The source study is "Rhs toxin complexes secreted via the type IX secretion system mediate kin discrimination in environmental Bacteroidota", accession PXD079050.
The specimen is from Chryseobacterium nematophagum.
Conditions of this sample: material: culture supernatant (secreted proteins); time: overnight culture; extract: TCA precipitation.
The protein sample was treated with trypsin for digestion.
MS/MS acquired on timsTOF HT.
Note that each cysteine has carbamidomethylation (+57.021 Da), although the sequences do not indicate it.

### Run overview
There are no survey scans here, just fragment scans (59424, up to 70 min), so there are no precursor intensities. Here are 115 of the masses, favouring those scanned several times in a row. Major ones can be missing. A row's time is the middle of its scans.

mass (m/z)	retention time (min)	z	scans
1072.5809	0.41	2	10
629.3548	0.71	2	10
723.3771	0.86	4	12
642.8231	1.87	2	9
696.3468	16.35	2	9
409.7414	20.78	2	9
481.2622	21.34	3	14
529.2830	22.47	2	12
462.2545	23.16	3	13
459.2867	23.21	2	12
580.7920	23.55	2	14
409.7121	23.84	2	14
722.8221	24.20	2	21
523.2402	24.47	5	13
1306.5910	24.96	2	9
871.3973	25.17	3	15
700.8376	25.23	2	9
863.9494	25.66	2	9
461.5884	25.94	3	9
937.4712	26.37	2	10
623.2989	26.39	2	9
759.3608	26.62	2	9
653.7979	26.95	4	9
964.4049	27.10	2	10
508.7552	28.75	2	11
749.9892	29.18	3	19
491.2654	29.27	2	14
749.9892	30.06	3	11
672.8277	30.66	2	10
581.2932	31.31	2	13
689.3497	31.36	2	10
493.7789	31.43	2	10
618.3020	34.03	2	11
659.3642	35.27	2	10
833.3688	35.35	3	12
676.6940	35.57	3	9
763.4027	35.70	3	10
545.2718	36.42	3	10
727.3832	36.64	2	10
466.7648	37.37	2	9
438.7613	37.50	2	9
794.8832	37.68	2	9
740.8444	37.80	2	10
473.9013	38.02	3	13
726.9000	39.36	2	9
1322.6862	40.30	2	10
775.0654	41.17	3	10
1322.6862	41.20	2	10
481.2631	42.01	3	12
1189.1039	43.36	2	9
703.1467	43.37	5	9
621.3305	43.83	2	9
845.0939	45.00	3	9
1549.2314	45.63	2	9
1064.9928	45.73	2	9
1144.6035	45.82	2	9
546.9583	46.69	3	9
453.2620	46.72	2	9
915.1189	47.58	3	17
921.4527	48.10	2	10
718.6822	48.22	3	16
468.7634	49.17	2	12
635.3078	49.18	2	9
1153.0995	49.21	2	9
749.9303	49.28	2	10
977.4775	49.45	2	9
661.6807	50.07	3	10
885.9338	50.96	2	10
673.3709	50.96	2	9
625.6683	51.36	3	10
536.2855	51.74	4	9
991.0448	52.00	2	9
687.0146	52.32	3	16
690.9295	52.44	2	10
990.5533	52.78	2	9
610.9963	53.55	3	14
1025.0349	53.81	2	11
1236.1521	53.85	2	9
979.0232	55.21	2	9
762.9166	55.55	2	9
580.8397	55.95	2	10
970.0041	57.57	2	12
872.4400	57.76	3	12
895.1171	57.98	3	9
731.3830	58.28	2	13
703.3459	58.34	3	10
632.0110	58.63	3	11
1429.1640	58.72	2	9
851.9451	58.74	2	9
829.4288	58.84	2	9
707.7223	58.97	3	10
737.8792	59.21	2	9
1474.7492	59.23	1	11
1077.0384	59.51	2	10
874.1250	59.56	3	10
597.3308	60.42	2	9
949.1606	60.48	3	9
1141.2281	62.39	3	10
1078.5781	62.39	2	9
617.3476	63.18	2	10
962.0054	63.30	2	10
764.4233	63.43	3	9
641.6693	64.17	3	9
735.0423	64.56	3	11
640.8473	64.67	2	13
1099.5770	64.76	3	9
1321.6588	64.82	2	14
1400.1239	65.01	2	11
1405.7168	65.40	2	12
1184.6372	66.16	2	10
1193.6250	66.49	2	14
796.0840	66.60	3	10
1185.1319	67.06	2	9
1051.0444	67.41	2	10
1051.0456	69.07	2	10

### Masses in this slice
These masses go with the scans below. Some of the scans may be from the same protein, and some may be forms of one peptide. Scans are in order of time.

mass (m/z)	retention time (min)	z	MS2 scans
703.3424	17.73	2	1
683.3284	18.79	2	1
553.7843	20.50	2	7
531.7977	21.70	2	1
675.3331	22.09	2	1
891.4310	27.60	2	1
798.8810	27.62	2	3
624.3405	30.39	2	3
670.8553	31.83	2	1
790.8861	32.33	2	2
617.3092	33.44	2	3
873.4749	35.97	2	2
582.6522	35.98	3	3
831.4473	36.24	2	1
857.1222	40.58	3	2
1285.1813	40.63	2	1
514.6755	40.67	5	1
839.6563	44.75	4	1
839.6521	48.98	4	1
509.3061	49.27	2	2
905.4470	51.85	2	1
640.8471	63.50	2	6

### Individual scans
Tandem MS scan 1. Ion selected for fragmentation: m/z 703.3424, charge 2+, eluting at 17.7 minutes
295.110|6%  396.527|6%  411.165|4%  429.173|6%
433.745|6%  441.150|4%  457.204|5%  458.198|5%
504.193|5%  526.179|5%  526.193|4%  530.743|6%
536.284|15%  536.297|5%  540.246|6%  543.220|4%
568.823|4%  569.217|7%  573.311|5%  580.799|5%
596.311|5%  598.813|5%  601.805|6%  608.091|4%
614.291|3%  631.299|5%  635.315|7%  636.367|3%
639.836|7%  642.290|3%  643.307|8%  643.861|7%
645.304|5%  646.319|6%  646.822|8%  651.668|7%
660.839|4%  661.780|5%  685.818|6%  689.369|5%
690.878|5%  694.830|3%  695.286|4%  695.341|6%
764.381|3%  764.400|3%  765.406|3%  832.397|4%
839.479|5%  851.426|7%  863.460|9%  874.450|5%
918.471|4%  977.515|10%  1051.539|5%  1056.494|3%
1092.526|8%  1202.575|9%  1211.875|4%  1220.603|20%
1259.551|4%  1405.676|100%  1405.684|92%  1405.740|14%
Call: NAGADNVEVCKTK
Estimated confidence: very high
Protein: Dipeptidase (D1632_11860, A0A3M7L6U5)
Explained peaks:
295.110|6% [unassigned]  396.527|6% [unassigned]  411.165|4% [b5-H2O]  429.173|6% [b5]
433.745|6% [unassigned]  441.150|4% [unassigned]  457.204|5% [unassigned]  458.198|5% [unassigned]
504.193|5% [unassigned]  526.179|5% [unassigned]  526.193|4% [b6-NH3]  530.743|6% [unassigned]
536.284|15% [y4]  536.297|5% [unassigned]  540.246|6% [unassigned]  543.220|4% [b6]
568.823|4% [unassigned]  569.217|7% [unassigned]  573.311|5% [unassigned]  580.799|5% [unassigned]
596.311|5% [unassigned]  598.813|5% [unassigned]  601.805|6% [y11-H2O++]  608.091|4% [unassigned]
614.291|3% [a7]  631.299|5% [unassigned]  635.315|7% [unassigned]  636.367|3% [unassigned]
639.836|7% [unassigned]  642.290|3% [b7]  643.307|8% [unassigned]  643.861|7% [unassigned]
645.304|5% [unassigned]  646.319|6% [y12++]  646.822|8% [y12++ iso1]  651.668|7% [unassigned]
660.839|4% [unassigned]  661.780|5% [unassigned]  685.818|6% [unassigned]  689.369|5% [unassigned]
690.878|5% [unassigned]  694.830|3% [parent-NH3++]  695.286|4% [unassigned]  695.341|6% [unassigned]
764.381|3% [unassigned]  764.400|3% [y6]  765.406|3% [y6 iso1]  832.397|4% [unassigned]
839.479|5% [unassigned]  851.426|7% [unassigned]  863.460|9% [y7]  874.450|5% [unassigned]
918.471|4% [unassigned]  977.515|10% [y8]  1051.539|5% [unassigned]  1056.494|3% [unassigned]
1092.526|8% [y9]  1202.575|9% [y11-H2O]  1211.875|4% [unassigned]  1220.603|20% [y11]
1259.551|4% [b12]  1405.676|100% [parent]  1405.684|92% [unassigned]  1405.740|14% [unassigned]

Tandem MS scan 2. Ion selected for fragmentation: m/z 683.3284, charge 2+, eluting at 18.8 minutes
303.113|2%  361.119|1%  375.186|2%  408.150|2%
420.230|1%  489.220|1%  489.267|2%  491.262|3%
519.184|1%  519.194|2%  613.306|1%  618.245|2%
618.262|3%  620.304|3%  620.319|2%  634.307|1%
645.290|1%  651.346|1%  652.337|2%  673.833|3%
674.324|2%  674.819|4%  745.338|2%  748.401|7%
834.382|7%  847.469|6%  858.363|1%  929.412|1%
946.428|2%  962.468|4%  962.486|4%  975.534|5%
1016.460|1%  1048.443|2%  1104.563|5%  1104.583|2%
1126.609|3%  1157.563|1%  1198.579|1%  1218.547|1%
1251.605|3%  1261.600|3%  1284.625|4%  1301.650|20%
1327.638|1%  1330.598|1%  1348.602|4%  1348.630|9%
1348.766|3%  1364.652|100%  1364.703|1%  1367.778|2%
Call: NM[+15.9949]EQVKEACIK
Estimated confidence: very high
Protein: DUF47 domain-containing protein (D1631_14760, A0A3M7LBC6)
Explained peaks:
303.113|2% [unassigned]  361.119|1% [unassigned]  375.186|2% [unassigned]  408.150|2% [unassigned]
420.230|1% [y3]  489.220|1% [unassigned]  489.267|2% [unassigned]  491.262|3% [y4]
519.184|1% [b4]  519.194|2% [unassigned]  613.306|1% [unassigned]  618.245|2% [unassigned]
618.262|3% [b5]  620.304|3% [y5]  620.319|2% [unassigned]  634.307|1% [unassigned]
645.290|1% [unassigned]  651.346|1% [unassigned]  652.337|2% [unassigned]  673.833|3% [unassigned]
674.324|2% [parent-H2O++]  674.819|4% [parent-NH3++]  745.338|2% [unassigned]  748.401|7% [y6]
834.382|7% [unassigned]  847.469|6% [y7]  858.363|1% [b7-NH3]  929.412|1% [b8-NH3]
946.428|2% [b8]  962.468|4% [unassigned]  962.486|4% [unassigned]  975.534|5% [y8]
1016.460|1% [unassigned]  1048.443|2% [unassigned]  1104.563|5% [y9]  1104.583|2% [unassigned]
1126.609|3% [unassigned]  1157.563|1% [unassigned]  1198.579|1% [unassigned]  1218.547|1% [unassigned]
1251.605|3% [y10]  1261.600|3% [unassigned]  1284.625|4% [unassigned]  1301.650|20% [unassigned]
1327.638|1% [unassigned]  1330.598|1% [unassigned]  1348.602|4% [unassigned]  1348.630|9% [unassigned]
1348.766|3% [unassigned]  1364.652|100% [unassigned]  1364.703|1% [unassigned]  1367.778|2% [unassigned]

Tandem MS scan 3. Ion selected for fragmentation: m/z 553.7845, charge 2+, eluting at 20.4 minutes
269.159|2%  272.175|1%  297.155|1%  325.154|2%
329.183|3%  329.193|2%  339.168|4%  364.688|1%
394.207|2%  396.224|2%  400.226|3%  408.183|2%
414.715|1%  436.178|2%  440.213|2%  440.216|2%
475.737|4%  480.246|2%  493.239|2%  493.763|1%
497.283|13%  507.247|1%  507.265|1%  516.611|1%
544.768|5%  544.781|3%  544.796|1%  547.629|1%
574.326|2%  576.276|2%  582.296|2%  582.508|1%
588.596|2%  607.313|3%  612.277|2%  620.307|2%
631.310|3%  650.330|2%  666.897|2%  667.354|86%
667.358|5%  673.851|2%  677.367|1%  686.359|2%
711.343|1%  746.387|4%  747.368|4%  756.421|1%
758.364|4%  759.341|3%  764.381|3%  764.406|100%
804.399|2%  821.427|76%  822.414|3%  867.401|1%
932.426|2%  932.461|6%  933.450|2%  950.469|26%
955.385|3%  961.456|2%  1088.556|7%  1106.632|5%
Call: none found

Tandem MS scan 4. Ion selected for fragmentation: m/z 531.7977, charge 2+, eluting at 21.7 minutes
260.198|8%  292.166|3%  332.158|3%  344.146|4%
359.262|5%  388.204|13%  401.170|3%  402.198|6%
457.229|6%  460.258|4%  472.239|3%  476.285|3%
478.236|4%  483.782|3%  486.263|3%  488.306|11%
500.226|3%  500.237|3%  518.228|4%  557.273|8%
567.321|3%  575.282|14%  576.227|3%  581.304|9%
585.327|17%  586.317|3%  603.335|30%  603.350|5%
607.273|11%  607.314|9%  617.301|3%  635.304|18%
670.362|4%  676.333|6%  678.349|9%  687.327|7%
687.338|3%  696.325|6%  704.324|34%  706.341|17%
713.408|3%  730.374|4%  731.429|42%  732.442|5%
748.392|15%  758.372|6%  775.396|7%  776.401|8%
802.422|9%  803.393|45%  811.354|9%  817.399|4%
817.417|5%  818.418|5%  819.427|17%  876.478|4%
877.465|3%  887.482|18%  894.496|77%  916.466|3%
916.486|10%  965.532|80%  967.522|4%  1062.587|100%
Call: PAYKDEVLK
Estimated confidence: very high
Protein: Dipeptidase (D1632_11860, A0A3M7L6U5)
Explained peaks:
260.198|8% [y2]  292.166|3% [internal YK]  332.158|3% [b3]  344.146|4% [internal DEV]
359.262|5% [y3]  388.204|13% [unassigned]  401.170|3% [unassigned]  402.198|6% [b7++]
457.229|6% [internal DEVL]  460.258|4% [b4]  472.239|3% [internal KDEV]  476.285|3% [unassigned]
478.236|4% [unassigned]  483.782|3% [unassigned]  486.263|3% [unassigned]  488.306|11% [y4]
500.226|3% [unassigned]  500.237|3% [unassigned]  518.228|4% [unassigned]  557.273|8% [b5-H2O]
567.321|3% [unassigned]  575.282|14% [b5]  576.227|3% [unassigned]  581.304|9% [unassigned]
585.327|17% [y5-H2O]  586.317|3% [y5-NH3]  603.335|30% [y5]  603.350|5% [unassigned]
607.273|11% [unassigned]  607.314|9% [unassigned]  617.301|3% [unassigned]  635.304|18% [unassigned]
670.362|4% [unassigned]  676.333|6% [a6]  678.349|9% [unassigned]  687.327|7% [unassigned]
687.338|3% [unassigned]  696.325|6% [unassigned]  704.324|34% [b6]  706.341|17% [unassigned]
713.408|3% [y6-H2O]  730.374|4% [unassigned]  731.429|42% [y6]  732.442|5% [unassigned]
748.392|15% [unassigned]  758.372|6% [unassigned]  775.396|7% [a7]  776.401|8% [unassigned]
802.422|9% [unassigned]  803.393|45% [b7]  811.354|9% [unassigned]  817.399|4% [unassigned]
817.417|5% [unassigned]  818.418|5% [unassigned]  819.427|17% [unassigned]  876.478|4% [y7-H2O]
877.465|3% [y7-NH3]  887.482|18% [unassigned]  894.496|77% [y7]  916.466|3% [unassigned]
916.486|10% [b8]  965.532|80% [y8]  967.522|4% [unassigned]  1062.587|100% [parent]

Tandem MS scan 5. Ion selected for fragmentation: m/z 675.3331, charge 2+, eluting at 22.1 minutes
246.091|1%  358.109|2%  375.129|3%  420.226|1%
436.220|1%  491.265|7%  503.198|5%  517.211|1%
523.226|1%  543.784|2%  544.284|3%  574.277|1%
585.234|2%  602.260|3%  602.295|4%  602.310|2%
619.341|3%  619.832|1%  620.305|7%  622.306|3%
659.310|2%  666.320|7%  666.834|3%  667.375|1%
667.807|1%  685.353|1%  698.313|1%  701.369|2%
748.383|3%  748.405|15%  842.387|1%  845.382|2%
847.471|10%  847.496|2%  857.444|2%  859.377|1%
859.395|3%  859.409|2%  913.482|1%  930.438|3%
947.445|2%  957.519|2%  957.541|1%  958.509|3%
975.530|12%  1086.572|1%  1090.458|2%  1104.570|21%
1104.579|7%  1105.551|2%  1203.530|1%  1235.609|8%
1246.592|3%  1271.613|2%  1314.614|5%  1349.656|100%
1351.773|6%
Relative to scan 2, this peptide measures about 15.99 Da lighter. Shared peaks include scan 2's y3, y4, y5, y6, y7, y8 and y9. Moved by the same mass: scan 2's b4 to 503.198, b5 to 602.260, b8 to 930.438, y10 to 1235.609.
Call: NMEQVKEACIK
Estimated confidence: very high
Protein: DUF47 domain-containing protein (D1631_14760, A0A3M7LBC6)
Explained peaks:
246.091|1% [b2]  358.109|2% [b3-NH3]  375.129|3% [b3]  420.226|1% [y3]
436.220|1% [unassigned]  491.265|7% [y4]  503.198|5% [b4]  517.211|1% [unassigned]
523.226|1% [unassigned]  543.784|2% [y9-H2O++]  544.284|3% [y9-NH3++]  574.277|1% [unassigned]
585.234|2% [b5-NH3]  602.260|3% [b5]  602.295|4% [y5-H2O]  602.310|2% [unassigned]
619.341|3% [unassigned]  619.832|1% [unassigned]  620.305|7% [y5]  622.306|3% [unassigned]
659.310|2% [unassigned]  666.320|7% [parent-H2O++]  666.834|3% [unassigned]  667.375|1% [unassigned]
667.807|1% [unassigned]  685.353|1% [unassigned]  698.313|1% [unassigned]  701.369|2% [unassigned]
748.383|3% [unassigned]  748.405|15% [y6]  842.387|1% [b7-NH3]  845.382|2% [unassigned]
847.471|10% [y7]  847.496|2% [unassigned]  857.444|2% [unassigned]  859.377|1% [unassigned]
859.395|3% [b7]  859.409|2% [unassigned]  913.482|1% [unassigned]  930.438|3% [b8]
947.445|2% [unassigned]  957.519|2% [y8-H2O]  957.541|1% [unassigned]  958.509|3% [y8-NH3]
975.530|12% [y8]  1086.572|1% [y9-H2O]  1090.458|2% [b9]  1104.570|21% [y9]
1104.579|7% [unassigned]  1105.551|2% [unassigned]  1203.530|1% [b10]  1235.609|8% [y10]
1246.592|3% [unassigned]  1271.613|2% [unassigned]  1314.614|5% [unassigned]  1349.656|100% [parent]
1351.773|6% [unassigned]

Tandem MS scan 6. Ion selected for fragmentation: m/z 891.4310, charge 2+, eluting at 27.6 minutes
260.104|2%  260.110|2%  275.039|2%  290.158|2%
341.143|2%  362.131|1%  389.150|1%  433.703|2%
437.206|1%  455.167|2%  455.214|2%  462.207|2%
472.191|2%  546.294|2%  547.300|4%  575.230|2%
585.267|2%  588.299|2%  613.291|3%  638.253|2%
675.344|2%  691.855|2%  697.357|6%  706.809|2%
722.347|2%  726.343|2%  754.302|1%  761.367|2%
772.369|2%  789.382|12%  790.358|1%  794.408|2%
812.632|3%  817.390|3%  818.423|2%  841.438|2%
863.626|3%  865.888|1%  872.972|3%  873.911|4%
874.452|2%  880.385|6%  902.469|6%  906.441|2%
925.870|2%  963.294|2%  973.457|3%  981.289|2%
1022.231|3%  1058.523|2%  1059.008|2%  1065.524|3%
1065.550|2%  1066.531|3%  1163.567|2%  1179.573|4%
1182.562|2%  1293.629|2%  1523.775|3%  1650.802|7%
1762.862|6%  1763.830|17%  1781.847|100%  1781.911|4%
Call: MQETLNYINENKQ[+0.9840]R
Estimated confidence: moderate
Other possibilities: MQETLNYINEN[+0.9840]KQR (very low)
Protein: Dipeptidase (D1632_11860, A0A3M7L6U5)
Explained peaks under the best match:
260.104|2% [b2]  260.110|2% [unassigned]  275.039|2% [unassigned]  290.158|2% [unassigned]
341.143|2% [unassigned]  362.131|1% [unassigned]  389.150|1% [b3]  433.703|2% [unassigned]
437.206|1% [unassigned]  455.167|2% [unassigned]  455.214|2% [unassigned]  462.207|2% [unassigned]
472.191|2% [b4-H2O]  546.294|2% [y4]  547.300|4% [unassigned]  575.230|2% [unassigned]
585.267|2% [b5-H2O]  588.299|2% [unassigned]  613.291|3% [unassigned]  638.253|2% [unassigned]
675.344|2% [y5]  691.855|2% [unassigned]  697.357|6% [y11++]  706.809|2% [unassigned]
722.347|2% [unassigned]  726.343|2% [unassigned]  754.302|1% [unassigned]  761.367|2% [unassigned]
772.369|2% [y6-NH3]  789.382|12% [y6]  790.358|1% [unassigned]  794.408|2% [unassigned]
812.632|3% [unassigned]  817.390|3% [y13-NH3++]  818.423|2% [unassigned]  841.438|2% [unassigned]
863.626|3% [unassigned]  865.888|1% [unassigned]  872.972|3% [unassigned]  873.911|4% [unassigned]
874.452|2% [unassigned]  880.385|6% [b7]  902.469|6% [y7]  906.441|2% [unassigned]
925.870|2% [unassigned]  963.294|2% [unassigned]  973.457|3% [unassigned]  981.289|2% [unassigned]
1022.231|3% [unassigned]  1058.523|2% [unassigned]  1059.008|2% [unassigned]  1065.524|3% [y8]
1065.550|2% [unassigned]  1066.531|3% [y8 iso1]  1163.567|2% [unassigned]  1179.573|4% [y9]
1182.562|2% [unassigned]  1293.629|2% [unassigned]  1523.775|3% [unassigned]  1650.802|7% [y13]
1762.862|6% [unassigned]  1763.830|17% [unassigned]  1781.847|100% [parent]  1781.911|4% [unassigned]

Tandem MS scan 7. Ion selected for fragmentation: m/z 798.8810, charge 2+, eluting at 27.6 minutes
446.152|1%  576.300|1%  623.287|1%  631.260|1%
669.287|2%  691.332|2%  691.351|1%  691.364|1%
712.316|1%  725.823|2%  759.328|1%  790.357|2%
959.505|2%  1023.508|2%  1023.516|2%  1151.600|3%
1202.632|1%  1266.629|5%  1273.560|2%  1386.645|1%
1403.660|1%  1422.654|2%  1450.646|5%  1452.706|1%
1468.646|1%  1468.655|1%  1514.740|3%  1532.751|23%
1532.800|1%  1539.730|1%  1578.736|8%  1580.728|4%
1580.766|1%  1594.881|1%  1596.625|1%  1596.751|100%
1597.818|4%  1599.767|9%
Call: GSADDKGQFFM[+15.9949]HLK
Estimated confidence: very high
Protein: Dipeptidase (D1632_11860, A0A3M7L6U5)
Explained peaks:
446.152|1% [b5]  576.300|1% [y9++]  623.287|1% [unassigned]  631.260|1% [b7]
669.287|2% [b12++]  691.332|2% [y11++]  691.351|1% [unassigned]  691.364|1% [y5]
712.316|1% [unassigned]  725.823|2% [b13++]  759.328|1% [b8]  790.357|2% [parent-NH3++]
959.505|2% [y8-CH4SO]  1023.508|2% [y8]  1023.516|2% [unassigned]  1151.600|3% [y9]
1202.632|1% [y10-CH4SO]  1266.629|5% [y10]  1273.560|2% [b12-CH4SO]  1386.645|1% [b13-CH4SO]
1403.660|1% [unassigned]  1422.654|2% [a13]  1450.646|5% [b13]  1452.706|1% [y12]
1468.646|1% [unassigned]  1468.655|1% [unassigned]  1514.740|3% [unassigned]  1532.751|23% [unassigned]
1532.800|1% [unassigned]  1539.730|1% [y13]  1578.736|8% [unassigned]  1580.728|4% [unassigned]
1580.766|1% [unassigned]  1594.881|1% [unassigned]  1596.625|1% [unassigned]  1596.751|100% [parent]
1597.818|4% [unassigned]  1599.767|9% [unassigned]

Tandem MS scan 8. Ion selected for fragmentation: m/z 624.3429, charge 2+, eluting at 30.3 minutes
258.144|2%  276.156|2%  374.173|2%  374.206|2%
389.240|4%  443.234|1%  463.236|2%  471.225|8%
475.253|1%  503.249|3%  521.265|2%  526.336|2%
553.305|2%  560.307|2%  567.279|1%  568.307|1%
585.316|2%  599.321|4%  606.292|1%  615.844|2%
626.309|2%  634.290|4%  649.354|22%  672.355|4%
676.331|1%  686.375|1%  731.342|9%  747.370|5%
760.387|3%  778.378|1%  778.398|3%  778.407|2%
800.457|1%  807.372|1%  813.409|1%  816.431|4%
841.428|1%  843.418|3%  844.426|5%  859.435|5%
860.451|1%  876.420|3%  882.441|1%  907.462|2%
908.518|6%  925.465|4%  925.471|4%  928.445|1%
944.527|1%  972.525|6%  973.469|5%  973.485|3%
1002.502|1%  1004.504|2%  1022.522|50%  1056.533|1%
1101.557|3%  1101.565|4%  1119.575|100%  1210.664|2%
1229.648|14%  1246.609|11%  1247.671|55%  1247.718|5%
Call: KPPFEPYIEK
Estimated confidence: very high
Protein: Dipeptidase (D1632_11860, A0A3M7L6U5)
Explained peaks:
258.144|2% [y2-H2O]  276.156|2% [y2]  374.173|2% [internal PFE]  374.206|2% [internal PYI]
389.240|4% [y3]  443.234|1% [unassigned]  463.236|2% [y7++]  471.225|8% [internal PPFE]
475.253|1% [unassigned]  503.249|3% [y8-NH3++]  521.265|2% [unassigned]  526.336|2% [unassigned]
553.305|2% [unassigned]  560.307|2% [unassigned]  567.279|1% [unassigned]  568.307|1% [unassigned]
585.316|2% [unassigned]  599.321|4% [b5]  606.292|1% [unassigned]  615.844|2% [unassigned]
626.309|2% [unassigned]  634.290|4% [internal PFEPY]  649.354|22% [y5]  672.355|4% [unassigned]
676.331|1% [unassigned]  686.375|1% [unassigned]  731.342|9% [internal PPFEPY]  747.370|5% [internal PFEPYI]
760.387|3% [y6-H2O]  778.378|1% [unassigned]  778.398|3% [y6]  778.407|2% [unassigned]
800.457|1% [unassigned]  807.372|1% [unassigned]  813.409|1% [unassigned]  816.431|4% [unassigned]
841.428|1% [b7-H2O]  843.418|3% [unassigned]  844.426|5% [unassigned]  859.435|5% [b7]
860.451|1% [unassigned]  876.420|3% [unassigned]  882.441|1% [unassigned]  907.462|2% [y7-H2O]
908.518|6% [unassigned]  925.465|4% [y7]  925.471|4% [unassigned]  928.445|1% [unassigned]
944.527|1% [a8]  972.525|6% [b8]  973.469|5% [unassigned]  973.485|3% [unassigned]
1002.502|1% [unassigned]  1004.504|2% [y8-H2O]  1022.522|50% [y8]  1056.533|1% [unassigned]
1101.557|3% [unassigned]  1101.565|4% [b9]  1119.575|100% [y9]  1210.664|2% [unassigned]
1229.648|14% [unassigned]  1246.609|11% [unassigned]  1247.671|55% [parent]  1247.718|5% [unassigned]

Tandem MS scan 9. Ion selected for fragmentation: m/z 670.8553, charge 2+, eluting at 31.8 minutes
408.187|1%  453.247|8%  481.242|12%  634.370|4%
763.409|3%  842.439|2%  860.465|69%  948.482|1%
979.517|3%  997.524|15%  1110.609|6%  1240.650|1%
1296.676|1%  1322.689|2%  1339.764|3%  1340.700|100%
Call: TELHPEGAIFAR
Estimated confidence: very high
Protein: Dipeptidase (D1632_11860, A0A3M7L6U5)
Explained peaks:
408.187|1% [unassigned]  453.247|8% [a4]  481.242|12% [b4]  634.370|4% [y6]
763.409|3% [y7]  842.439|2% [unassigned]  860.465|69% [y8]  948.482|1% [b9]
979.517|3% [y9-H2O]  997.524|15% [y9]  1110.609|6% [y10]  1240.650|1% [unassigned]
1296.676|1% [unassigned]  1322.689|2% [unassigned]  1339.764|3% [unassigned]  1340.700|100% [parent]

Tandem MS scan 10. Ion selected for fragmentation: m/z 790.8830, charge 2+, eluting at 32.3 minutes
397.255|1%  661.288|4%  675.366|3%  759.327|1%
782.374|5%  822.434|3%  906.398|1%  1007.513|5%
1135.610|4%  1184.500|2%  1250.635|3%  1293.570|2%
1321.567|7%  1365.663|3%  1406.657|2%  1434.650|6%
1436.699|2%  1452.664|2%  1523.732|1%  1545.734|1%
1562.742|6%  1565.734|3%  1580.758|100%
Against scan 7, this peptide measures about 16.00 Da lighter. Shared peaks include that scan's b8. Shifted by that mass, divided by the ion's charge: scan 7's b12++ to 661.288, b13 to 1434.650, y5 to 675.366, y8 to 1007.513, y9 to 1135.610.
Call: GSADDKGQFFMHLK
Estimated confidence: very high
Protein: Dipeptidase (D1632_11860, A0A3M7L6U5)
Explained peaks:
397.255|1% [y3]  661.288|4% [b12++]  675.366|3% [y5]  759.327|1% [b8]
782.374|5% [parent-NH3++]  822.434|3% [y6]  906.398|1% [b9]  1007.513|5% [y8]
1135.610|4% [y9]  1184.500|2% [b11]  1250.635|3% [y10]  1293.570|2% [a12]
1321.567|7% [b12]  1365.663|3% [y11]  1406.657|2% [a13]  1434.650|6% [b13]
1436.699|2% [y12]  1452.664|2% [unassigned]  1523.732|1% [y13]  1545.734|1% [unassigned]
1562.742|6% [unassigned]  1565.734|3% [unassigned]  1580.758|100% [parent]

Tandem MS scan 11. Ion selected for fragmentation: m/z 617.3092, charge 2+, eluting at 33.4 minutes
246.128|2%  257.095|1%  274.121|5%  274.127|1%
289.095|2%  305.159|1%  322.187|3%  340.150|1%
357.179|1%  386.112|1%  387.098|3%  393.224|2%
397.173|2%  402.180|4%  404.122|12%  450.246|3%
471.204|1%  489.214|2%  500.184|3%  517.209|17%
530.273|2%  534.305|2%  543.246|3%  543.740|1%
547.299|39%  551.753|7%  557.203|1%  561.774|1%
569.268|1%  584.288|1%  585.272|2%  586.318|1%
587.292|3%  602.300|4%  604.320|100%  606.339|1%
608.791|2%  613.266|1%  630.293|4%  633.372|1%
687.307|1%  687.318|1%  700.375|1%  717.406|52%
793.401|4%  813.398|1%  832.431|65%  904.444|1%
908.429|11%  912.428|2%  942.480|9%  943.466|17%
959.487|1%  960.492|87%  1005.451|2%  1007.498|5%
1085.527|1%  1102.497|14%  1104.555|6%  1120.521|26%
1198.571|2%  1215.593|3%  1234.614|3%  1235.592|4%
Call: none found

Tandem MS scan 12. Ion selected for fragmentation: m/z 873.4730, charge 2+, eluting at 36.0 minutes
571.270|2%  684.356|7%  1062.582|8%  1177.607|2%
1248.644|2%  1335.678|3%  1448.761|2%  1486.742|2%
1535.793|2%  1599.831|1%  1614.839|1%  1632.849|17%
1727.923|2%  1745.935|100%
Call: IPSISADPAYKDEVLK
Estimated confidence: very high
Protein: Dipeptidase (D1632_11860, A0A3M7L6U5)
Explained peaks:
571.270|2% [internal PSISAD]  684.356|7% [b7]  1062.582|8% [y9]  1177.607|2% [y10]
1248.644|2% [y11]  1335.678|3% [y12]  1448.761|2% [y13]  1486.742|2% [b14]
1535.793|2% [y14]  1599.831|1% [b15]  1614.839|1% [y15-H2O]  1632.849|17% [y15]
1727.923|2% [unassigned]  1745.935|100% [parent]

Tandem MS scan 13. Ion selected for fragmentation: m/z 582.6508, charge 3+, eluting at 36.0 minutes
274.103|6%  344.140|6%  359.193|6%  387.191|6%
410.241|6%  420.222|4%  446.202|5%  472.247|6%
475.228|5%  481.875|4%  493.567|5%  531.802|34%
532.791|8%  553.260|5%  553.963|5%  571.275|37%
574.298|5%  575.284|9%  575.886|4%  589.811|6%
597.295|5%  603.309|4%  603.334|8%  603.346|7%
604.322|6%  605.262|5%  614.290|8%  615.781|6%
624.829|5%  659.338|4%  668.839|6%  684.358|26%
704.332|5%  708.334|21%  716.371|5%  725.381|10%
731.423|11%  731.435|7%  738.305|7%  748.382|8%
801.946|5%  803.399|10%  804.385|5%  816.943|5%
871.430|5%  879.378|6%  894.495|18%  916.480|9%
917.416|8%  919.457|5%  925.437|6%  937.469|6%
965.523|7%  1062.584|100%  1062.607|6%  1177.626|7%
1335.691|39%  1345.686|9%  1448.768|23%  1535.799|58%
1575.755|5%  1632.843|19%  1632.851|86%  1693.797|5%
Same neutral mass as scan 12, at another charge and at about the same time. The peaks in common include scan 12's b7, y9, y10, y12, y13, y14 and y15.
Call: IPSISADPAYKDEVLK
Estimated confidence: very high
Protein: Dipeptidase (D1632_11860, A0A3M7L6U5)
Explained peaks:
274.103|6% [internal SAD]  344.140|6% [unassigned]  359.193|6% [internal SISA]  387.191|6% [internal ISAD]
410.241|6% [unassigned]  420.222|4% [unassigned]  446.202|5% [unassigned]  472.247|6% [unassigned]
475.228|5% [unassigned]  481.875|4% [unassigned]  493.567|5% [unassigned]  531.802|34% [y9++]
532.791|8% [unassigned]  553.260|5% [unassigned]  553.963|5% [unassigned]  571.275|37% [internal PSISAD]
574.298|5% [unassigned]  575.284|9% [internal PAYKD]  575.886|4% [unassigned]  589.811|6% [unassigned]
597.295|5% [unassigned]  603.309|4% [unassigned]  603.334|8% [y5]  603.346|7% [unassigned]
604.322|6% [unassigned]  605.262|5% [unassigned]  614.290|8% [unassigned]  615.781|6% [unassigned]
624.829|5% [y11++]  659.338|4% [y12-H2O++]  668.839|6% [unassigned]  684.358|26% [b7]
704.332|5% [unassigned]  708.334|21% [unassigned]  716.371|5% [y13-NH3++]  725.381|10% [unassigned]
731.423|11% [unassigned]  731.435|7% [y6]  738.305|7% [unassigned]  748.382|8% [unassigned]
801.946|5% [unassigned]  803.399|10% [unassigned]  804.385|5% [unassigned]  816.943|5% [y15++]
871.430|5% [unassigned]  879.378|6% [unassigned]  894.495|18% [y7]  916.480|9% [unassigned]
917.416|8% [unassigned]  919.457|5% [unassigned]  925.437|6% [unassigned]  937.469|6% [unassigned]
965.523|7% [y8]  1062.584|100% [y9]  1062.607|6% [unassigned]  1177.626|7% [y10]
1335.691|39% [y12]  1345.686|9% [unassigned]  1448.768|23% [y13]  1535.799|58% [y14]
1575.755|5% [unassigned]  1632.843|19% [unassigned]  1632.851|86% [y15]  1693.797|5% [unassigned]

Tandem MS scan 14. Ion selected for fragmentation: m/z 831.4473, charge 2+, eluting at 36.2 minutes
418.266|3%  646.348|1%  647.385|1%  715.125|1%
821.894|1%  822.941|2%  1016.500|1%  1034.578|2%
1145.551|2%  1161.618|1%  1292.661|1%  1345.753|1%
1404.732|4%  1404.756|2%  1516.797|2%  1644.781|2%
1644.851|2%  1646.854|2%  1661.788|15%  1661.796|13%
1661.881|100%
Call: SGILEECKVEVLGTK
Estimated confidence: high
Protein: Carbamoyl phosphate synthase large chain (carB, A0A3M7TH00)
Explained peaks:
418.266|3% [y4]  646.348|1% [unassigned]  647.385|1% [unassigned]  715.125|1% [unassigned]
821.894|1% [unassigned]  822.941|2% [parent-NH3++]  1016.500|1% [b9]  1034.578|2% [unassigned]
1145.551|2% [b10]  1161.618|1% [unassigned]  1292.661|1% [unassigned]  1345.753|1% [unassigned]
1404.732|4% [y12]  1404.756|2% [unassigned]  1516.797|2% [unassigned]  1644.781|2% [unassigned]
1644.851|2% [unassigned]  1646.854|2% [unassigned]  1661.788|15% [unassigned]  1661.796|13% [unassigned]
1661.881|100% [parent]

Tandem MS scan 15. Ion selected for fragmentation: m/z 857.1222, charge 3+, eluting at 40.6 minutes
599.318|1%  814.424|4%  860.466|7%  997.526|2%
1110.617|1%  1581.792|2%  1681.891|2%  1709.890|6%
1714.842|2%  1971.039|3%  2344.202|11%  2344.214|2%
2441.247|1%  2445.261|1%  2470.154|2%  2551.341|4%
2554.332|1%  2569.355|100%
Relative to scan 9, this peptide measures about 1228.65 Da heavier. Recurring here: that scan's y8, y9 and y10. Shifted by that mass: scan 9's b4 to 1709.890 (b14 here).
Call: KPPFEPYIEKTELHPEGAIFAR
Estimated confidence: high
Protein: Dipeptidase (D1632_11860, A0A3M7L6U5)
Explained peaks:
599.318|1% [b5]  814.424|4% [y21+++]  860.466|7% [y8]  997.526|2% [y9]
1110.617|1% [y10]  1581.792|2% [unassigned]  1681.891|2% [a14]  1709.890|6% [b14]
1714.842|2% [unassigned]  1971.039|3% [y17]  2344.202|11% [y20]  2344.214|2% [unassigned]
2441.247|1% [y21]  2445.261|1% [unassigned]  2470.154|2% [unassigned]  2551.341|4% [unassigned]
2554.332|1% [unassigned]  2569.355|100% [parent]

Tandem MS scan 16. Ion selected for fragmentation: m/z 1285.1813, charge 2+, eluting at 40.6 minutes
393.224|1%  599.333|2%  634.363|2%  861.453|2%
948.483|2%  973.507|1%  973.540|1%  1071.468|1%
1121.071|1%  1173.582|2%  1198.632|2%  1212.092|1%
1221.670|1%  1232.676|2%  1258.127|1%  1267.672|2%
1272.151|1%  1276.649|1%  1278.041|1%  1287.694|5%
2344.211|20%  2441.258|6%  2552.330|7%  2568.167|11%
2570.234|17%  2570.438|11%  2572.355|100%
Call: KPPFEPYIEKTELHPEGAIFAR
Estimated confidence: low
Protein: Dipeptidase (D1632_11860, A0A3M7L6U5), if the peptide is right
Explained peaks:
393.224|1% [y3]  599.333|2% [unassigned]  634.363|2% [y6]  861.453|2% [unassigned]
948.483|2% [unassigned]  973.507|1% [unassigned]  973.540|1% [unassigned]  1071.468|1% [unassigned]
1121.071|1% [unassigned]  1173.582|2% [unassigned]  1198.632|2% [unassigned]  1212.092|1% [unassigned]
1221.670|1% [unassigned]  1232.676|2% [unassigned]  1258.127|1% [unassigned]  1267.672|2% [unassigned]
1272.151|1% [unassigned]  1276.649|1% [parent-NH3++]  1278.041|1% [unassigned]  1287.694|5% [unassigned]
2344.211|20% [y20]  2441.258|6% [y21]  2552.330|7% [unassigned]  2568.167|11% [unassigned]
2570.234|17% [unassigned]  2570.438|11% [unassigned]  2572.355|100% [unassigned]

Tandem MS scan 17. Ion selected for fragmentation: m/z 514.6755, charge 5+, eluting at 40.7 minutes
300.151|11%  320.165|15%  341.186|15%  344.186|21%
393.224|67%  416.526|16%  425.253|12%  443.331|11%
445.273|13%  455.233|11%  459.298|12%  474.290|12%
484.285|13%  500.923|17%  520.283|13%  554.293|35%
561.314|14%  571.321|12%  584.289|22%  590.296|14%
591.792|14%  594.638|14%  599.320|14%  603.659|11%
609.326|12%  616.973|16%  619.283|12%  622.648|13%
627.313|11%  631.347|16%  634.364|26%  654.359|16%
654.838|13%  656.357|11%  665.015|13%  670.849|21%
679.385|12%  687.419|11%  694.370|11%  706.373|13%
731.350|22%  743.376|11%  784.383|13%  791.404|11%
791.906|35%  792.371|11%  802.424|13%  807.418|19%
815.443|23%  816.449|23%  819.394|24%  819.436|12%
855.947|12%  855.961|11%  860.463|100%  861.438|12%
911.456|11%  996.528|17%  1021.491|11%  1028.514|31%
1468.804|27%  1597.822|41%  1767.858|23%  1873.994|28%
Call: KPPFEPYIEKTELHPEGAIFAR
Estimated confidence: high
Protein: Dipeptidase (D1632_11860, A0A3M7L6U5)
Explained peaks:
300.151|11% [unassigned]  320.165|15% [unassigned]  341.186|15% [unassigned]  344.186|21% [unassigned]
393.224|67% [y3]  416.526|16% [unassigned]  425.253|12% [unassigned]  443.331|11% [unassigned]
445.273|13% [unassigned]  455.233|11% [unassigned]  459.298|12% [unassigned]  474.290|12% [unassigned]
484.285|13% [unassigned]  500.923|17% [unassigned]  520.283|13% [unassigned]  554.293|35% [unassigned]
561.314|14% [unassigned]  571.321|12% [a5]  584.289|22% [unassigned]  590.296|14% [unassigned]
591.792|14% [unassigned]  594.638|14% [unassigned]  599.320|14% [b5]  603.659|11% [unassigned]
609.326|12% [unassigned]  616.973|16% [unassigned]  619.283|12% [unassigned]  622.648|13% [unassigned]
627.313|11% [unassigned]  631.347|16% [internal PYIEK]  634.364|26% [y6]  654.359|16% [unassigned]
654.838|13% [unassigned]  656.357|11% [unassigned]  665.015|13% [b17+++]  670.849|21% [y12++]
679.385|12% [unassigned]  687.419|11% [unassigned]  694.370|11% [unassigned]  706.373|13% [unassigned]
731.350|22% [unassigned]  743.376|11% [unassigned]  784.383|13% [unassigned]  791.404|11% [unassigned]
791.906|35% [unassigned]  792.371|11% [unassigned]  802.424|13% [unassigned]  807.418|19% [unassigned]
815.443|23% [unassigned]  816.449|23% [unassigned]  819.394|24% [unassigned]  819.436|12% [unassigned]
855.947|12% [unassigned]  855.961|11% [y15++]  860.463|100% [y8]  861.438|12% [unassigned]
911.456|11% [unassigned]  996.528|17% [unassigned]  1021.491|11% [unassigned]  1028.514|31% [unassigned]
1468.804|27% [y13]  1597.822|41% [y14]  1767.858|23% [unassigned]  1873.994|28% [y16]

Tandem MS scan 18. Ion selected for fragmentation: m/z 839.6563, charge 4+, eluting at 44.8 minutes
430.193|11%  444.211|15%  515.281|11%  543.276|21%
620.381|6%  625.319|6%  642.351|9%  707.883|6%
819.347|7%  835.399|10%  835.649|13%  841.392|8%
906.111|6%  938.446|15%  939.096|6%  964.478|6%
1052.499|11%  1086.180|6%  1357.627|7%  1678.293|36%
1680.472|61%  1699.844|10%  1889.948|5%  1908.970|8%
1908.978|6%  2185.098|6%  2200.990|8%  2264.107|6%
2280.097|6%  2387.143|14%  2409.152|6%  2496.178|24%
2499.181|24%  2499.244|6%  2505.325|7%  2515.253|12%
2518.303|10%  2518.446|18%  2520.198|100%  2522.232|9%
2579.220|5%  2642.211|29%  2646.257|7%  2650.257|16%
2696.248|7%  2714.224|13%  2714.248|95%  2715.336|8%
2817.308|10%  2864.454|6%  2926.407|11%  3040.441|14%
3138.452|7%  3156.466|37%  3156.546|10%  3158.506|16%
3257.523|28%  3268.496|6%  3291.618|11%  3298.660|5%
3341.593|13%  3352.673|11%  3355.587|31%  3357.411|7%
Call: VTDNLVAM[+15.9949]SEEFNHGIKDFDLNDDTMLKK
Estimated confidence: high
Protein: DUF47 domain-containing protein (D1631_14760, A0A3M7LBC6)
Explained peaks:
430.193|11% [b4]  444.211|15% [internal TDNL]  515.281|11% [a5]  543.276|21% [b5]
620.381|6% [y5]  625.319|6% [b6-NH3]  642.351|9% [b6]  707.883|6% [unassigned]
819.347|7% [unassigned]  835.399|10% [parent-NH3++++]  835.649|13% [parent-NH3++++ iso1]  841.392|8% [unassigned]
906.111|6% [unassigned]  938.446|15% [y24+++]  939.096|6% [unassigned]  964.478|6% [y8]
1052.499|11% [y27+++]  1086.180|6% [y28+++]  1357.627|7% [y23++]  1678.293|36% [parent++]
1680.472|61% [unassigned]  1699.844|10% [unassigned]  1889.948|5% [y16]  1908.970|8% [unassigned]
1908.978|6% [unassigned]  2185.098|6% [unassigned]  2200.990|8% [unassigned]  2264.107|6% [unassigned]
2280.097|6% [y19]  2387.143|14% [unassigned]  2409.152|6% [y20]  2496.178|24% [y21]
2499.181|24% [unassigned]  2499.244|6% [unassigned]  2505.325|7% [unassigned]  2515.253|12% [unassigned]
2518.303|10% [unassigned]  2518.446|18% [unassigned]  2520.198|100% [unassigned]  2522.232|9% [unassigned]
2579.220|5% [y22-CH4SO]  2642.211|29% [unassigned]  2646.257|7% [unassigned]  2650.257|16% [y23-CH4SO]
2696.248|7% [y23-H2O]  2714.224|13% [unassigned]  2714.248|95% [y23]  2715.336|8% [unassigned]
2817.308|10% [unassigned]  2864.454|6% [unassigned]  2926.407|11% [y25]  3040.441|14% [y26]
3138.452|7% [y27-NH3]  3156.466|37% [unassigned]  3156.546|10% [unassigned]  3158.506|16% [unassigned]
3257.523|28% [unassigned]  3268.496|6% [unassigned]  3291.618|11% [unassigned]  3298.660|5% [unassigned]
3341.593|13% [unassigned]  3352.673|11% [unassigned]  3355.587|31% [parent]  3357.411|7% [unassigned]

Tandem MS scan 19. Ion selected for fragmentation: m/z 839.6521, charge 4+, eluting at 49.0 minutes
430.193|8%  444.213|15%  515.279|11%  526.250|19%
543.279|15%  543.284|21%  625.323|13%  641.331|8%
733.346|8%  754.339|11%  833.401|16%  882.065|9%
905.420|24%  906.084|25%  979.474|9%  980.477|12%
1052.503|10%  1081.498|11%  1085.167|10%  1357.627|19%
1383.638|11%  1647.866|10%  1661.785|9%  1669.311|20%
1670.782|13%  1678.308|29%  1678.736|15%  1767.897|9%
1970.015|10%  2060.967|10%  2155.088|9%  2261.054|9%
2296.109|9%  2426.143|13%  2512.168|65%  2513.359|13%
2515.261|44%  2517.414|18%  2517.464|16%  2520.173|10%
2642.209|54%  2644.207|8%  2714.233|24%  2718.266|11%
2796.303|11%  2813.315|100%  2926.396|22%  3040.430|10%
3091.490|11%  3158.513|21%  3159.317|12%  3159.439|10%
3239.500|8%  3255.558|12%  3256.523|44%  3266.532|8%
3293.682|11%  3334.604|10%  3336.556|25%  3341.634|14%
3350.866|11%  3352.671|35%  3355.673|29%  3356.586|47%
The same precursor as scan 18, but 4 min later. A modification may sit on another residue here, which would move the fragments between the two sites. Recurring here: scan 18's b4, b5, y23, y23++, y25, y26 and y27+++.
Call: VTDNLVAMSEEFNHGIKDFDLNDDTM[+15.9949]LKK
Estimated confidence: high
Protein: DUF47 domain-containing protein (D1631_14760, A0A3M7LBC6)
Explained peaks:
430.193|8% [b4]  444.213|15% [unassigned]  515.279|11% [unassigned]  526.250|19% [b5-NH3]
543.279|15% [b5]  543.284|21% [unassigned]  625.323|13% [b6-NH3]  641.331|8% [unassigned]
733.346|8% [unassigned]  754.339|11% [unassigned]  833.401|16% [unassigned]  882.065|9% [unassigned]
905.420|24% [y23+++]  906.084|25% [unassigned]  979.474|9% [unassigned]  980.477|12% [y8]
1052.503|10% [y27+++]  1081.498|11% [unassigned]  1085.167|10% [unassigned]  1357.627|19% [y23++]
1383.638|11% [unassigned]  1647.866|10% [y14-CH4SO]  1661.785|9% [unassigned]  1669.311|20% [unassigned]
1670.782|13% [unassigned]  1678.308|29% [unassigned]  1678.736|15% [unassigned]  1767.897|9% [unassigned]
1970.015|10% [unassigned]  2060.967|10% [unassigned]  2155.088|9% [unassigned]  2261.054|9% [unassigned]
2296.109|9% [y19]  2426.143|13% [unassigned]  2512.168|65% [y21]  2513.359|13% [unassigned]
2515.261|44% [unassigned]  2517.414|18% [unassigned]  2517.464|16% [unassigned]  2520.173|10% [unassigned]
2642.209|54% [unassigned]  2644.207|8% [unassigned]  2714.233|24% [y23]  2718.266|11% [unassigned]
2796.303|11% [y24-NH3]  2813.315|100% [y24]  2926.396|22% [y25]  3040.430|10% [y26]
3091.490|11% [y27-CH4SO]  3158.513|21% [unassigned]  3159.317|12% [unassigned]  3159.439|10% [unassigned]
3239.500|8% [y28-NH3]  3255.558|12% [unassigned]  3256.523|44% [y28]  3266.532|8% [unassigned]
3293.682|11% [unassigned]  3334.604|10% [unassigned]  3336.556|25% [unassigned]  3341.634|14% [unassigned]
3350.866|11% [unassigned]  3352.671|35% [unassigned]  3355.673|29% [unassigned]  3356.586|47% [unassigned]

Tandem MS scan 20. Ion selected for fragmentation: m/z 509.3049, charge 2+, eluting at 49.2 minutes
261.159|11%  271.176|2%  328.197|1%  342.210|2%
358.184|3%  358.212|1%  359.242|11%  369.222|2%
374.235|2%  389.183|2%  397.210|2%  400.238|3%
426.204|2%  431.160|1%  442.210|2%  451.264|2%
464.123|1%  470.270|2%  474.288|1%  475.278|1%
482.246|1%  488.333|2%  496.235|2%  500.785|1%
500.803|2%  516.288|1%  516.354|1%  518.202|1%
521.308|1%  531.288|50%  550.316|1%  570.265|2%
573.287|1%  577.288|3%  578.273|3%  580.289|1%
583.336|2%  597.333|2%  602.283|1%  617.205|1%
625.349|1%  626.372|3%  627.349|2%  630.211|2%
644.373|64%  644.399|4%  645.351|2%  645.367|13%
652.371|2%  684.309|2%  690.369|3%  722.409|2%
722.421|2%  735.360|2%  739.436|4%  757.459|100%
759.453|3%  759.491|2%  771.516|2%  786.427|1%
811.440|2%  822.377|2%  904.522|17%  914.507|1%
Call: LFIIGDALR
Estimated confidence: high
Protein: Carbamoyl phosphate synthase large chain (carB, A0A3M7TH00)
Explained peaks:
261.159|11% [b2]  271.176|2% [y2-NH3]  328.197|1% [unassigned]  342.210|2% [y3-NH3]
358.184|3% [unassigned]  358.212|1% [unassigned]  359.242|11% [y3]  369.222|2% [unassigned]
374.235|2% [unassigned]  389.183|2% [unassigned]  397.210|2% [unassigned]  400.238|3% [unassigned]
426.204|2% [unassigned]  431.160|1% [unassigned]  442.210|2% [unassigned]  451.264|2% [unassigned]
464.123|1% [unassigned]  470.270|2% [unassigned]  474.288|1% [unassigned]  475.278|1% [unassigned]
482.246|1% [unassigned]  488.333|2% [unassigned]  496.235|2% [unassigned]  500.785|1% [unassigned]
500.803|2% [parent-NH3++]  516.288|1% [unassigned]  516.354|1% [unassigned]  518.202|1% [unassigned]
521.308|1% [unassigned]  531.288|50% [y5]  550.316|1% [unassigned]  570.265|2% [unassigned]
573.287|1% [unassigned]  577.288|3% [unassigned]  578.273|3% [unassigned]  580.289|1% [unassigned]
583.336|2% [unassigned]  597.333|2% [unassigned]  602.283|1% [unassigned]  617.205|1% [unassigned]
625.349|1% [unassigned]  626.372|3% [y6-H2O]  627.349|2% [y6-NH3]  630.211|2% [unassigned]
644.373|64% [y6]  644.399|4% [unassigned]  645.351|2% [unassigned]  645.367|13% [unassigned]
652.371|2% [unassigned]  684.309|2% [unassigned]  690.369|3% [unassigned]  722.409|2% [unassigned]
722.421|2% [unassigned]  735.360|2% [unassigned]  739.436|4% [y7-H2O]  757.459|100% [y7]
759.453|3% [unassigned]  759.491|2% [unassigned]  771.516|2% [unassigned]  786.427|1% [unassigned]
811.440|2% [unassigned]  822.377|2% [unassigned]  904.522|17% [y8]  914.507|1% [unassigned]

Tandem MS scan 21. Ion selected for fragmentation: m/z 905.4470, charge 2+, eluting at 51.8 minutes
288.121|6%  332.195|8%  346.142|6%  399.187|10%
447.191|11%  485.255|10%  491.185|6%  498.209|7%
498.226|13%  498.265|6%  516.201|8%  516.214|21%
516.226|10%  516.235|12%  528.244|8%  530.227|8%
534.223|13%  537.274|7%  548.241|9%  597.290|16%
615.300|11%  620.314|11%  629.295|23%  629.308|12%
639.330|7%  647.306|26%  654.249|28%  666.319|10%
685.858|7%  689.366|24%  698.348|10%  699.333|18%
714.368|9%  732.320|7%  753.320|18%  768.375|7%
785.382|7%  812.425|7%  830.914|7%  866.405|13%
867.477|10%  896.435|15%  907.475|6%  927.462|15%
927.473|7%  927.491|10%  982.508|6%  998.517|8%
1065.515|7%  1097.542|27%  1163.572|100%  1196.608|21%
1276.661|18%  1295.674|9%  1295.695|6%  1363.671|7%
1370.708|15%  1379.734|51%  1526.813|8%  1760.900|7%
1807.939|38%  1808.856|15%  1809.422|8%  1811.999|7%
Call: MVDTSLPTVLVYGHYD
Estimated confidence: very high
Protein: Dipeptidase (D1632_11860, A0A3M7L6U5)
Explained peaks:
288.121|6% [unassigned]  332.195|8% [unassigned]  346.142|6% [b3]  399.187|10% [unassigned]
447.191|11% [b4]  485.255|10% [unassigned]  491.185|6% [y4]  498.209|7% [unassigned]
498.226|13% [unassigned]  498.265|6% [unassigned]  516.201|8% [unassigned]  516.214|21% [b5-H2O]
516.226|10% [unassigned]  516.235|12% [unassigned]  528.244|8% [unassigned]  530.227|8% [unassigned]
534.223|13% [b5]  537.274|7% [unassigned]  548.241|9% [unassigned]  597.290|16% [unassigned]
615.300|11% [unassigned]  620.314|11% [unassigned]  629.295|23% [b6-H2O]  629.308|12% [unassigned]
639.330|7% [unassigned]  647.306|26% [b6]  654.249|28% [y5]  666.319|10% [unassigned]
685.858|7% [unassigned]  689.366|24% [unassigned]  698.348|10% [unassigned]  699.333|18% [unassigned]
714.368|9% [unassigned]  732.320|7% [unassigned]  753.320|18% [y6]  768.375|7% [unassigned]
785.382|7% [unassigned]  812.425|7% [unassigned]  830.914|7% [y15-H2O++]  866.405|13% [y7]
867.477|10% [unassigned]  896.435|15% [parent-H2O++]  907.475|6% [unassigned]  927.462|15% [unassigned]
927.473|7% [unassigned]  927.491|10% [unassigned]  982.508|6% [unassigned]  998.517|8% [unassigned]
1065.515|7% [unassigned]  1097.542|27% [unassigned]  1163.572|100% [y10]  1196.608|21% [unassigned]
1276.661|18% [y11]  1295.674|9% [unassigned]  1295.695|6% [unassigned]  1363.671|7% [y12]
1370.708|15% [unassigned]  1379.734|51% [unassigned]  1526.813|8% [unassigned]  1760.900|7% [unassigned]
1807.939|38% [unassigned]  1808.856|15% [unassigned]  1809.422|8% [unassigned]  1811.999|7% [unassigned]

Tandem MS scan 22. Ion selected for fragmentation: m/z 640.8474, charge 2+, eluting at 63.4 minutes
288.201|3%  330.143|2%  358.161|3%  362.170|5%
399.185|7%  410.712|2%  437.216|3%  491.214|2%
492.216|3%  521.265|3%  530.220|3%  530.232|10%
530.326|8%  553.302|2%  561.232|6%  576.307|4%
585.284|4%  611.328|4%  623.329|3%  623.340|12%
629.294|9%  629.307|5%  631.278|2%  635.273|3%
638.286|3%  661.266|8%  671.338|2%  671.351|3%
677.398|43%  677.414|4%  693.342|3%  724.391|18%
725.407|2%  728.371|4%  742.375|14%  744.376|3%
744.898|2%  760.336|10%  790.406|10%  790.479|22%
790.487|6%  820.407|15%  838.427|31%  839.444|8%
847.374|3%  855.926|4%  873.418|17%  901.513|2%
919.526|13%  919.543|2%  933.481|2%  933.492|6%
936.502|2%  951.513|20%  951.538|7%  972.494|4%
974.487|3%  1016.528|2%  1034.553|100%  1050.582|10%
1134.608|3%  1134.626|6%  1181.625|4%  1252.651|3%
Call: FVDELFELLR
Estimated confidence: very high
Protein: Dipeptidase (D1632_11860, A0A3M7L6U5)
Explained peaks:
288.201|3% [y2]  330.143|2% [unassigned]  358.161|3% [internal DEL]  362.170|5% [b3]
399.185|7% [unassigned]  410.712|2% [unassigned]  437.216|3% [unassigned]  491.214|2% [b4]
492.216|3% [unassigned]  521.265|3% [unassigned]  530.220|3% [unassigned]  530.232|10% [unassigned]
530.326|8% [y4]  553.302|2% [unassigned]  561.232|6% [unassigned]  576.307|4% [unassigned]
585.284|4% [unassigned]  611.328|4% [unassigned]  623.329|3% [unassigned]  623.340|12% [unassigned]
629.294|9% [unassigned]  629.307|5% [unassigned]  631.278|2% [unassigned]  635.273|3% [unassigned]
638.286|3% [unassigned]  661.266|8% [unassigned]  671.338|2% [unassigned]  671.351|3% [unassigned]
677.398|43% [y5]  677.414|4% [unassigned]  693.342|3% [unassigned]  724.391|18% [unassigned]
725.407|2% [unassigned]  728.371|4% [unassigned]  742.375|14% [unassigned]  744.376|3% [unassigned]
744.898|2% [unassigned]  760.336|10% [unassigned]  790.406|10% [unassigned]  790.479|22% [y6]
790.487|6% [unassigned]  820.407|15% [unassigned]  838.427|31% [unassigned]  839.444|8% [unassigned]
847.374|3% [unassigned]  855.926|4% [unassigned]  873.418|17% [unassigned]  901.513|2% [y7-H2O]
919.526|13% [y7]  919.543|2% [unassigned]  933.481|2% [unassigned]  933.492|6% [unassigned]
936.502|2% [unassigned]  951.513|20% [unassigned]  951.538|7% [unassigned]  972.494|4% [unassigned]
974.487|3% [unassigned]  1016.528|2% [y8-H2O]  1034.553|100% [y8]  1050.582|10% [unassigned]
1134.608|3% [unassigned]  1134.626|6% [unassigned]  1181.625|4% [unassigned]  1252.651|3% [unassigned]
Another precursor seems to contribute: VIMPTEAMVLNTFESIK (3+), giving y5 623.340, b6 671.338, y6 724.391, b7 742.375, y7 838.427, b8 873.418, y8 951.513, b9 972.494, y9 1050.582, y10 1181.625, y11 1252.651

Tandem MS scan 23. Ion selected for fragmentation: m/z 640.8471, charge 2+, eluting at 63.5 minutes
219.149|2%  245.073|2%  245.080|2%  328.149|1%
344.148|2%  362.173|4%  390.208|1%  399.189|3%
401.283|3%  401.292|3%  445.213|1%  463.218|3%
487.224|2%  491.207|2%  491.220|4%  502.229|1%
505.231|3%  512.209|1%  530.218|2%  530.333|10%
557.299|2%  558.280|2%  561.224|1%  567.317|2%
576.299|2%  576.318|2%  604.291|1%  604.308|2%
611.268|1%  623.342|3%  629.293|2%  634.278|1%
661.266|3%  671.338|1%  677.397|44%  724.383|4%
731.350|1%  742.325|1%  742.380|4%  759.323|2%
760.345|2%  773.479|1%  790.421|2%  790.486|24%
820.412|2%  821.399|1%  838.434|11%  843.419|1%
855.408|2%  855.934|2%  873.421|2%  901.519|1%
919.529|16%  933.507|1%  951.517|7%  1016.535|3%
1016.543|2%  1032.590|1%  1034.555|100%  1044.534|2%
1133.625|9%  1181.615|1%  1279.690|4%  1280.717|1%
Same precursor as scan 22 and at about the same time. The peaks in common include that scan's b3, b4, y4, y5, y6, y7 and y8.
Call: FVDELFELLR
Estimated confidence: very high
Protein: Dipeptidase (D1632_11860, A0A3M7L6U5)
Explained peaks:
219.149|2% [a2]  245.073|2% [unassigned]  245.080|2% [internal DE]  328.149|1% [unassigned]
344.148|2% [internal VDE]  362.173|4% [b3]  390.208|1% [unassigned]  399.189|3% [unassigned]
401.283|3% [unassigned]  401.292|3% [unassigned]  445.213|1% [unassigned]  463.218|3% [a4]
487.224|2% [unassigned]  491.207|2% [unassigned]  491.220|4% [b4]  502.229|1% [unassigned]
505.231|3% [internal DELF]  512.209|1% [unassigned]  530.218|2% [unassigned]  530.333|10% [y4]
557.299|2% [unassigned]  558.280|2% [unassigned]  561.224|1% [unassigned]  567.317|2% [y9++]
576.299|2% [unassigned]  576.318|2% [unassigned]  604.291|1% [unassigned]  604.308|2% [unassigned]
611.268|1% [unassigned]  623.342|3% [unassigned]  629.293|2% [unassigned]  634.278|1% [unassigned]
661.266|3% [unassigned]  671.338|1% [unassigned]  677.397|44% [y5]  724.383|4% [unassigned]
731.350|1% [unassigned]  742.325|1% [unassigned]  742.380|4% [unassigned]  759.323|2% [unassigned]
760.345|2% [unassigned]  773.479|1% [unassigned]  790.421|2% [unassigned]  790.486|24% [y6]
820.412|2% [unassigned]  821.399|1% [unassigned]  838.434|11% [unassigned]  843.419|1% [unassigned]
855.408|2% [unassigned]  855.934|2% [unassigned]  873.421|2% [unassigned]  901.519|1% [y7-H2O]
919.529|16% [y7]  933.507|1% [unassigned]  951.517|7% [unassigned]  1016.535|3% [unassigned]
1016.543|2% [y8-H2O]  1032.590|1% [unassigned]  1034.555|100% [y8]  1044.534|2% [unassigned]
1133.625|9% [y9]  1181.615|1% [unassigned]  1279.690|4% [unassigned]  1280.717|1% [unassigned]
Another precursor seems to contribute: VIMPTEAMVLNTFESIK (3+), giving y5 623.342, b7 742.380, y7 838.434, b8 873.421, y8 951.517

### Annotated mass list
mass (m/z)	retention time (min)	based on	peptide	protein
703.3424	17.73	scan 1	NAGADNVEVCKTK	Dipeptidase (A0A3M7L6U5)
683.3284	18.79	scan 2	NM[+15.9949]EQVKEACIK	DUF47 domain-containing protein (A0A3M7LBC6)
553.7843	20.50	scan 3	unassigned	-
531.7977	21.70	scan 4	PAYKDEVLK	Dipeptidase (A0A3M7L6U5)
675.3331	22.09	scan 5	NMEQVKEACIK	DUF47 domain-containing protein (A0A3M7LBC6)
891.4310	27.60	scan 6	MQETLNYINENKQ[+0.9840]R (site uncertain)	Dipeptidase (A0A3M7L6U5)
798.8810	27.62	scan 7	GSADDKGQFFM[+15.9949]HLK	Dipeptidase (A0A3M7L6U5)
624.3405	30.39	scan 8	KPPFEPYIEK	Dipeptidase (A0A3M7L6U5)
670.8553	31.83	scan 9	TELHPEGAIFAR	Dipeptidase (A0A3M7L6U5)
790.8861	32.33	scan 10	GSADDKGQFFMHLK	Dipeptidase (A0A3M7L6U5)
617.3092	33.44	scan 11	unassigned	-
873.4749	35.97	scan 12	IPSISADPAYKDEVLK	Dipeptidase (A0A3M7L6U5)
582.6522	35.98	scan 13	IPSISADPAYKDEVLK	Dipeptidase (A0A3M7L6U5)
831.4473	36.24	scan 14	SGILEECKVEVLGTK	carB
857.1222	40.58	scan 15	KPPFEPYIEKTELHPEGAIFAR	Dipeptidase (A0A3M7L6U5)
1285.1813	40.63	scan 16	KPPFEPYIEKTELHPEGAIFAR (uncertain)	Dipeptidase (A0A3M7L6U5), if the peptide is right
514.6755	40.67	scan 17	KPPFEPYIEKTELHPEGAIFAR	Dipeptidase (A0A3M7L6U5)
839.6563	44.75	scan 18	VTDNLVAM[+15.9949]SEEFNHGIKDFDLNDDTMLKK	DUF47 domain-containing protein (A0A3M7LBC6)
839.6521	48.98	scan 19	VTDNLVAMSEEFNHGIKDFDLNDDTM[+15.9949]LKK	DUF47 domain-containing protein (A0A3M7LBC6)
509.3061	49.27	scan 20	LFIIGDALR	carB
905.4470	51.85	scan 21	MVDTSLPTVLVYGHYD	Dipeptidase (A0A3M7L6U5)
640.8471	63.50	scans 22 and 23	FVDELFELLR	Dipeptidase (A0A3M7L6U5)

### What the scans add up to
- Scans 1, 4, 6, 7, 8, 9, 10, 12, 13, 15, 17, 21, 22 and 23: 10 peptides of Dipeptidase (D1632_11860, A0A3M7L6U5). These scans cover residues 1-40, 51-63, 73-88 and 100-135 of its 459 residues. Scan 16 may belong here too.
- Scans 2, 5, 18 and 19: 2 peptides of DUF47 domain-containing protein (D1631_14760, A0A3M7LBC6). These scans cover residues 24-52 and 142-152 of its 212 residues.
- Scans 14 and 20: 2 peptides of Carbamoyl phosphate synthase large chain (carB, A0A3M7TH00). These scans cover residues 105-119 and 434-442 of its 1060 residues.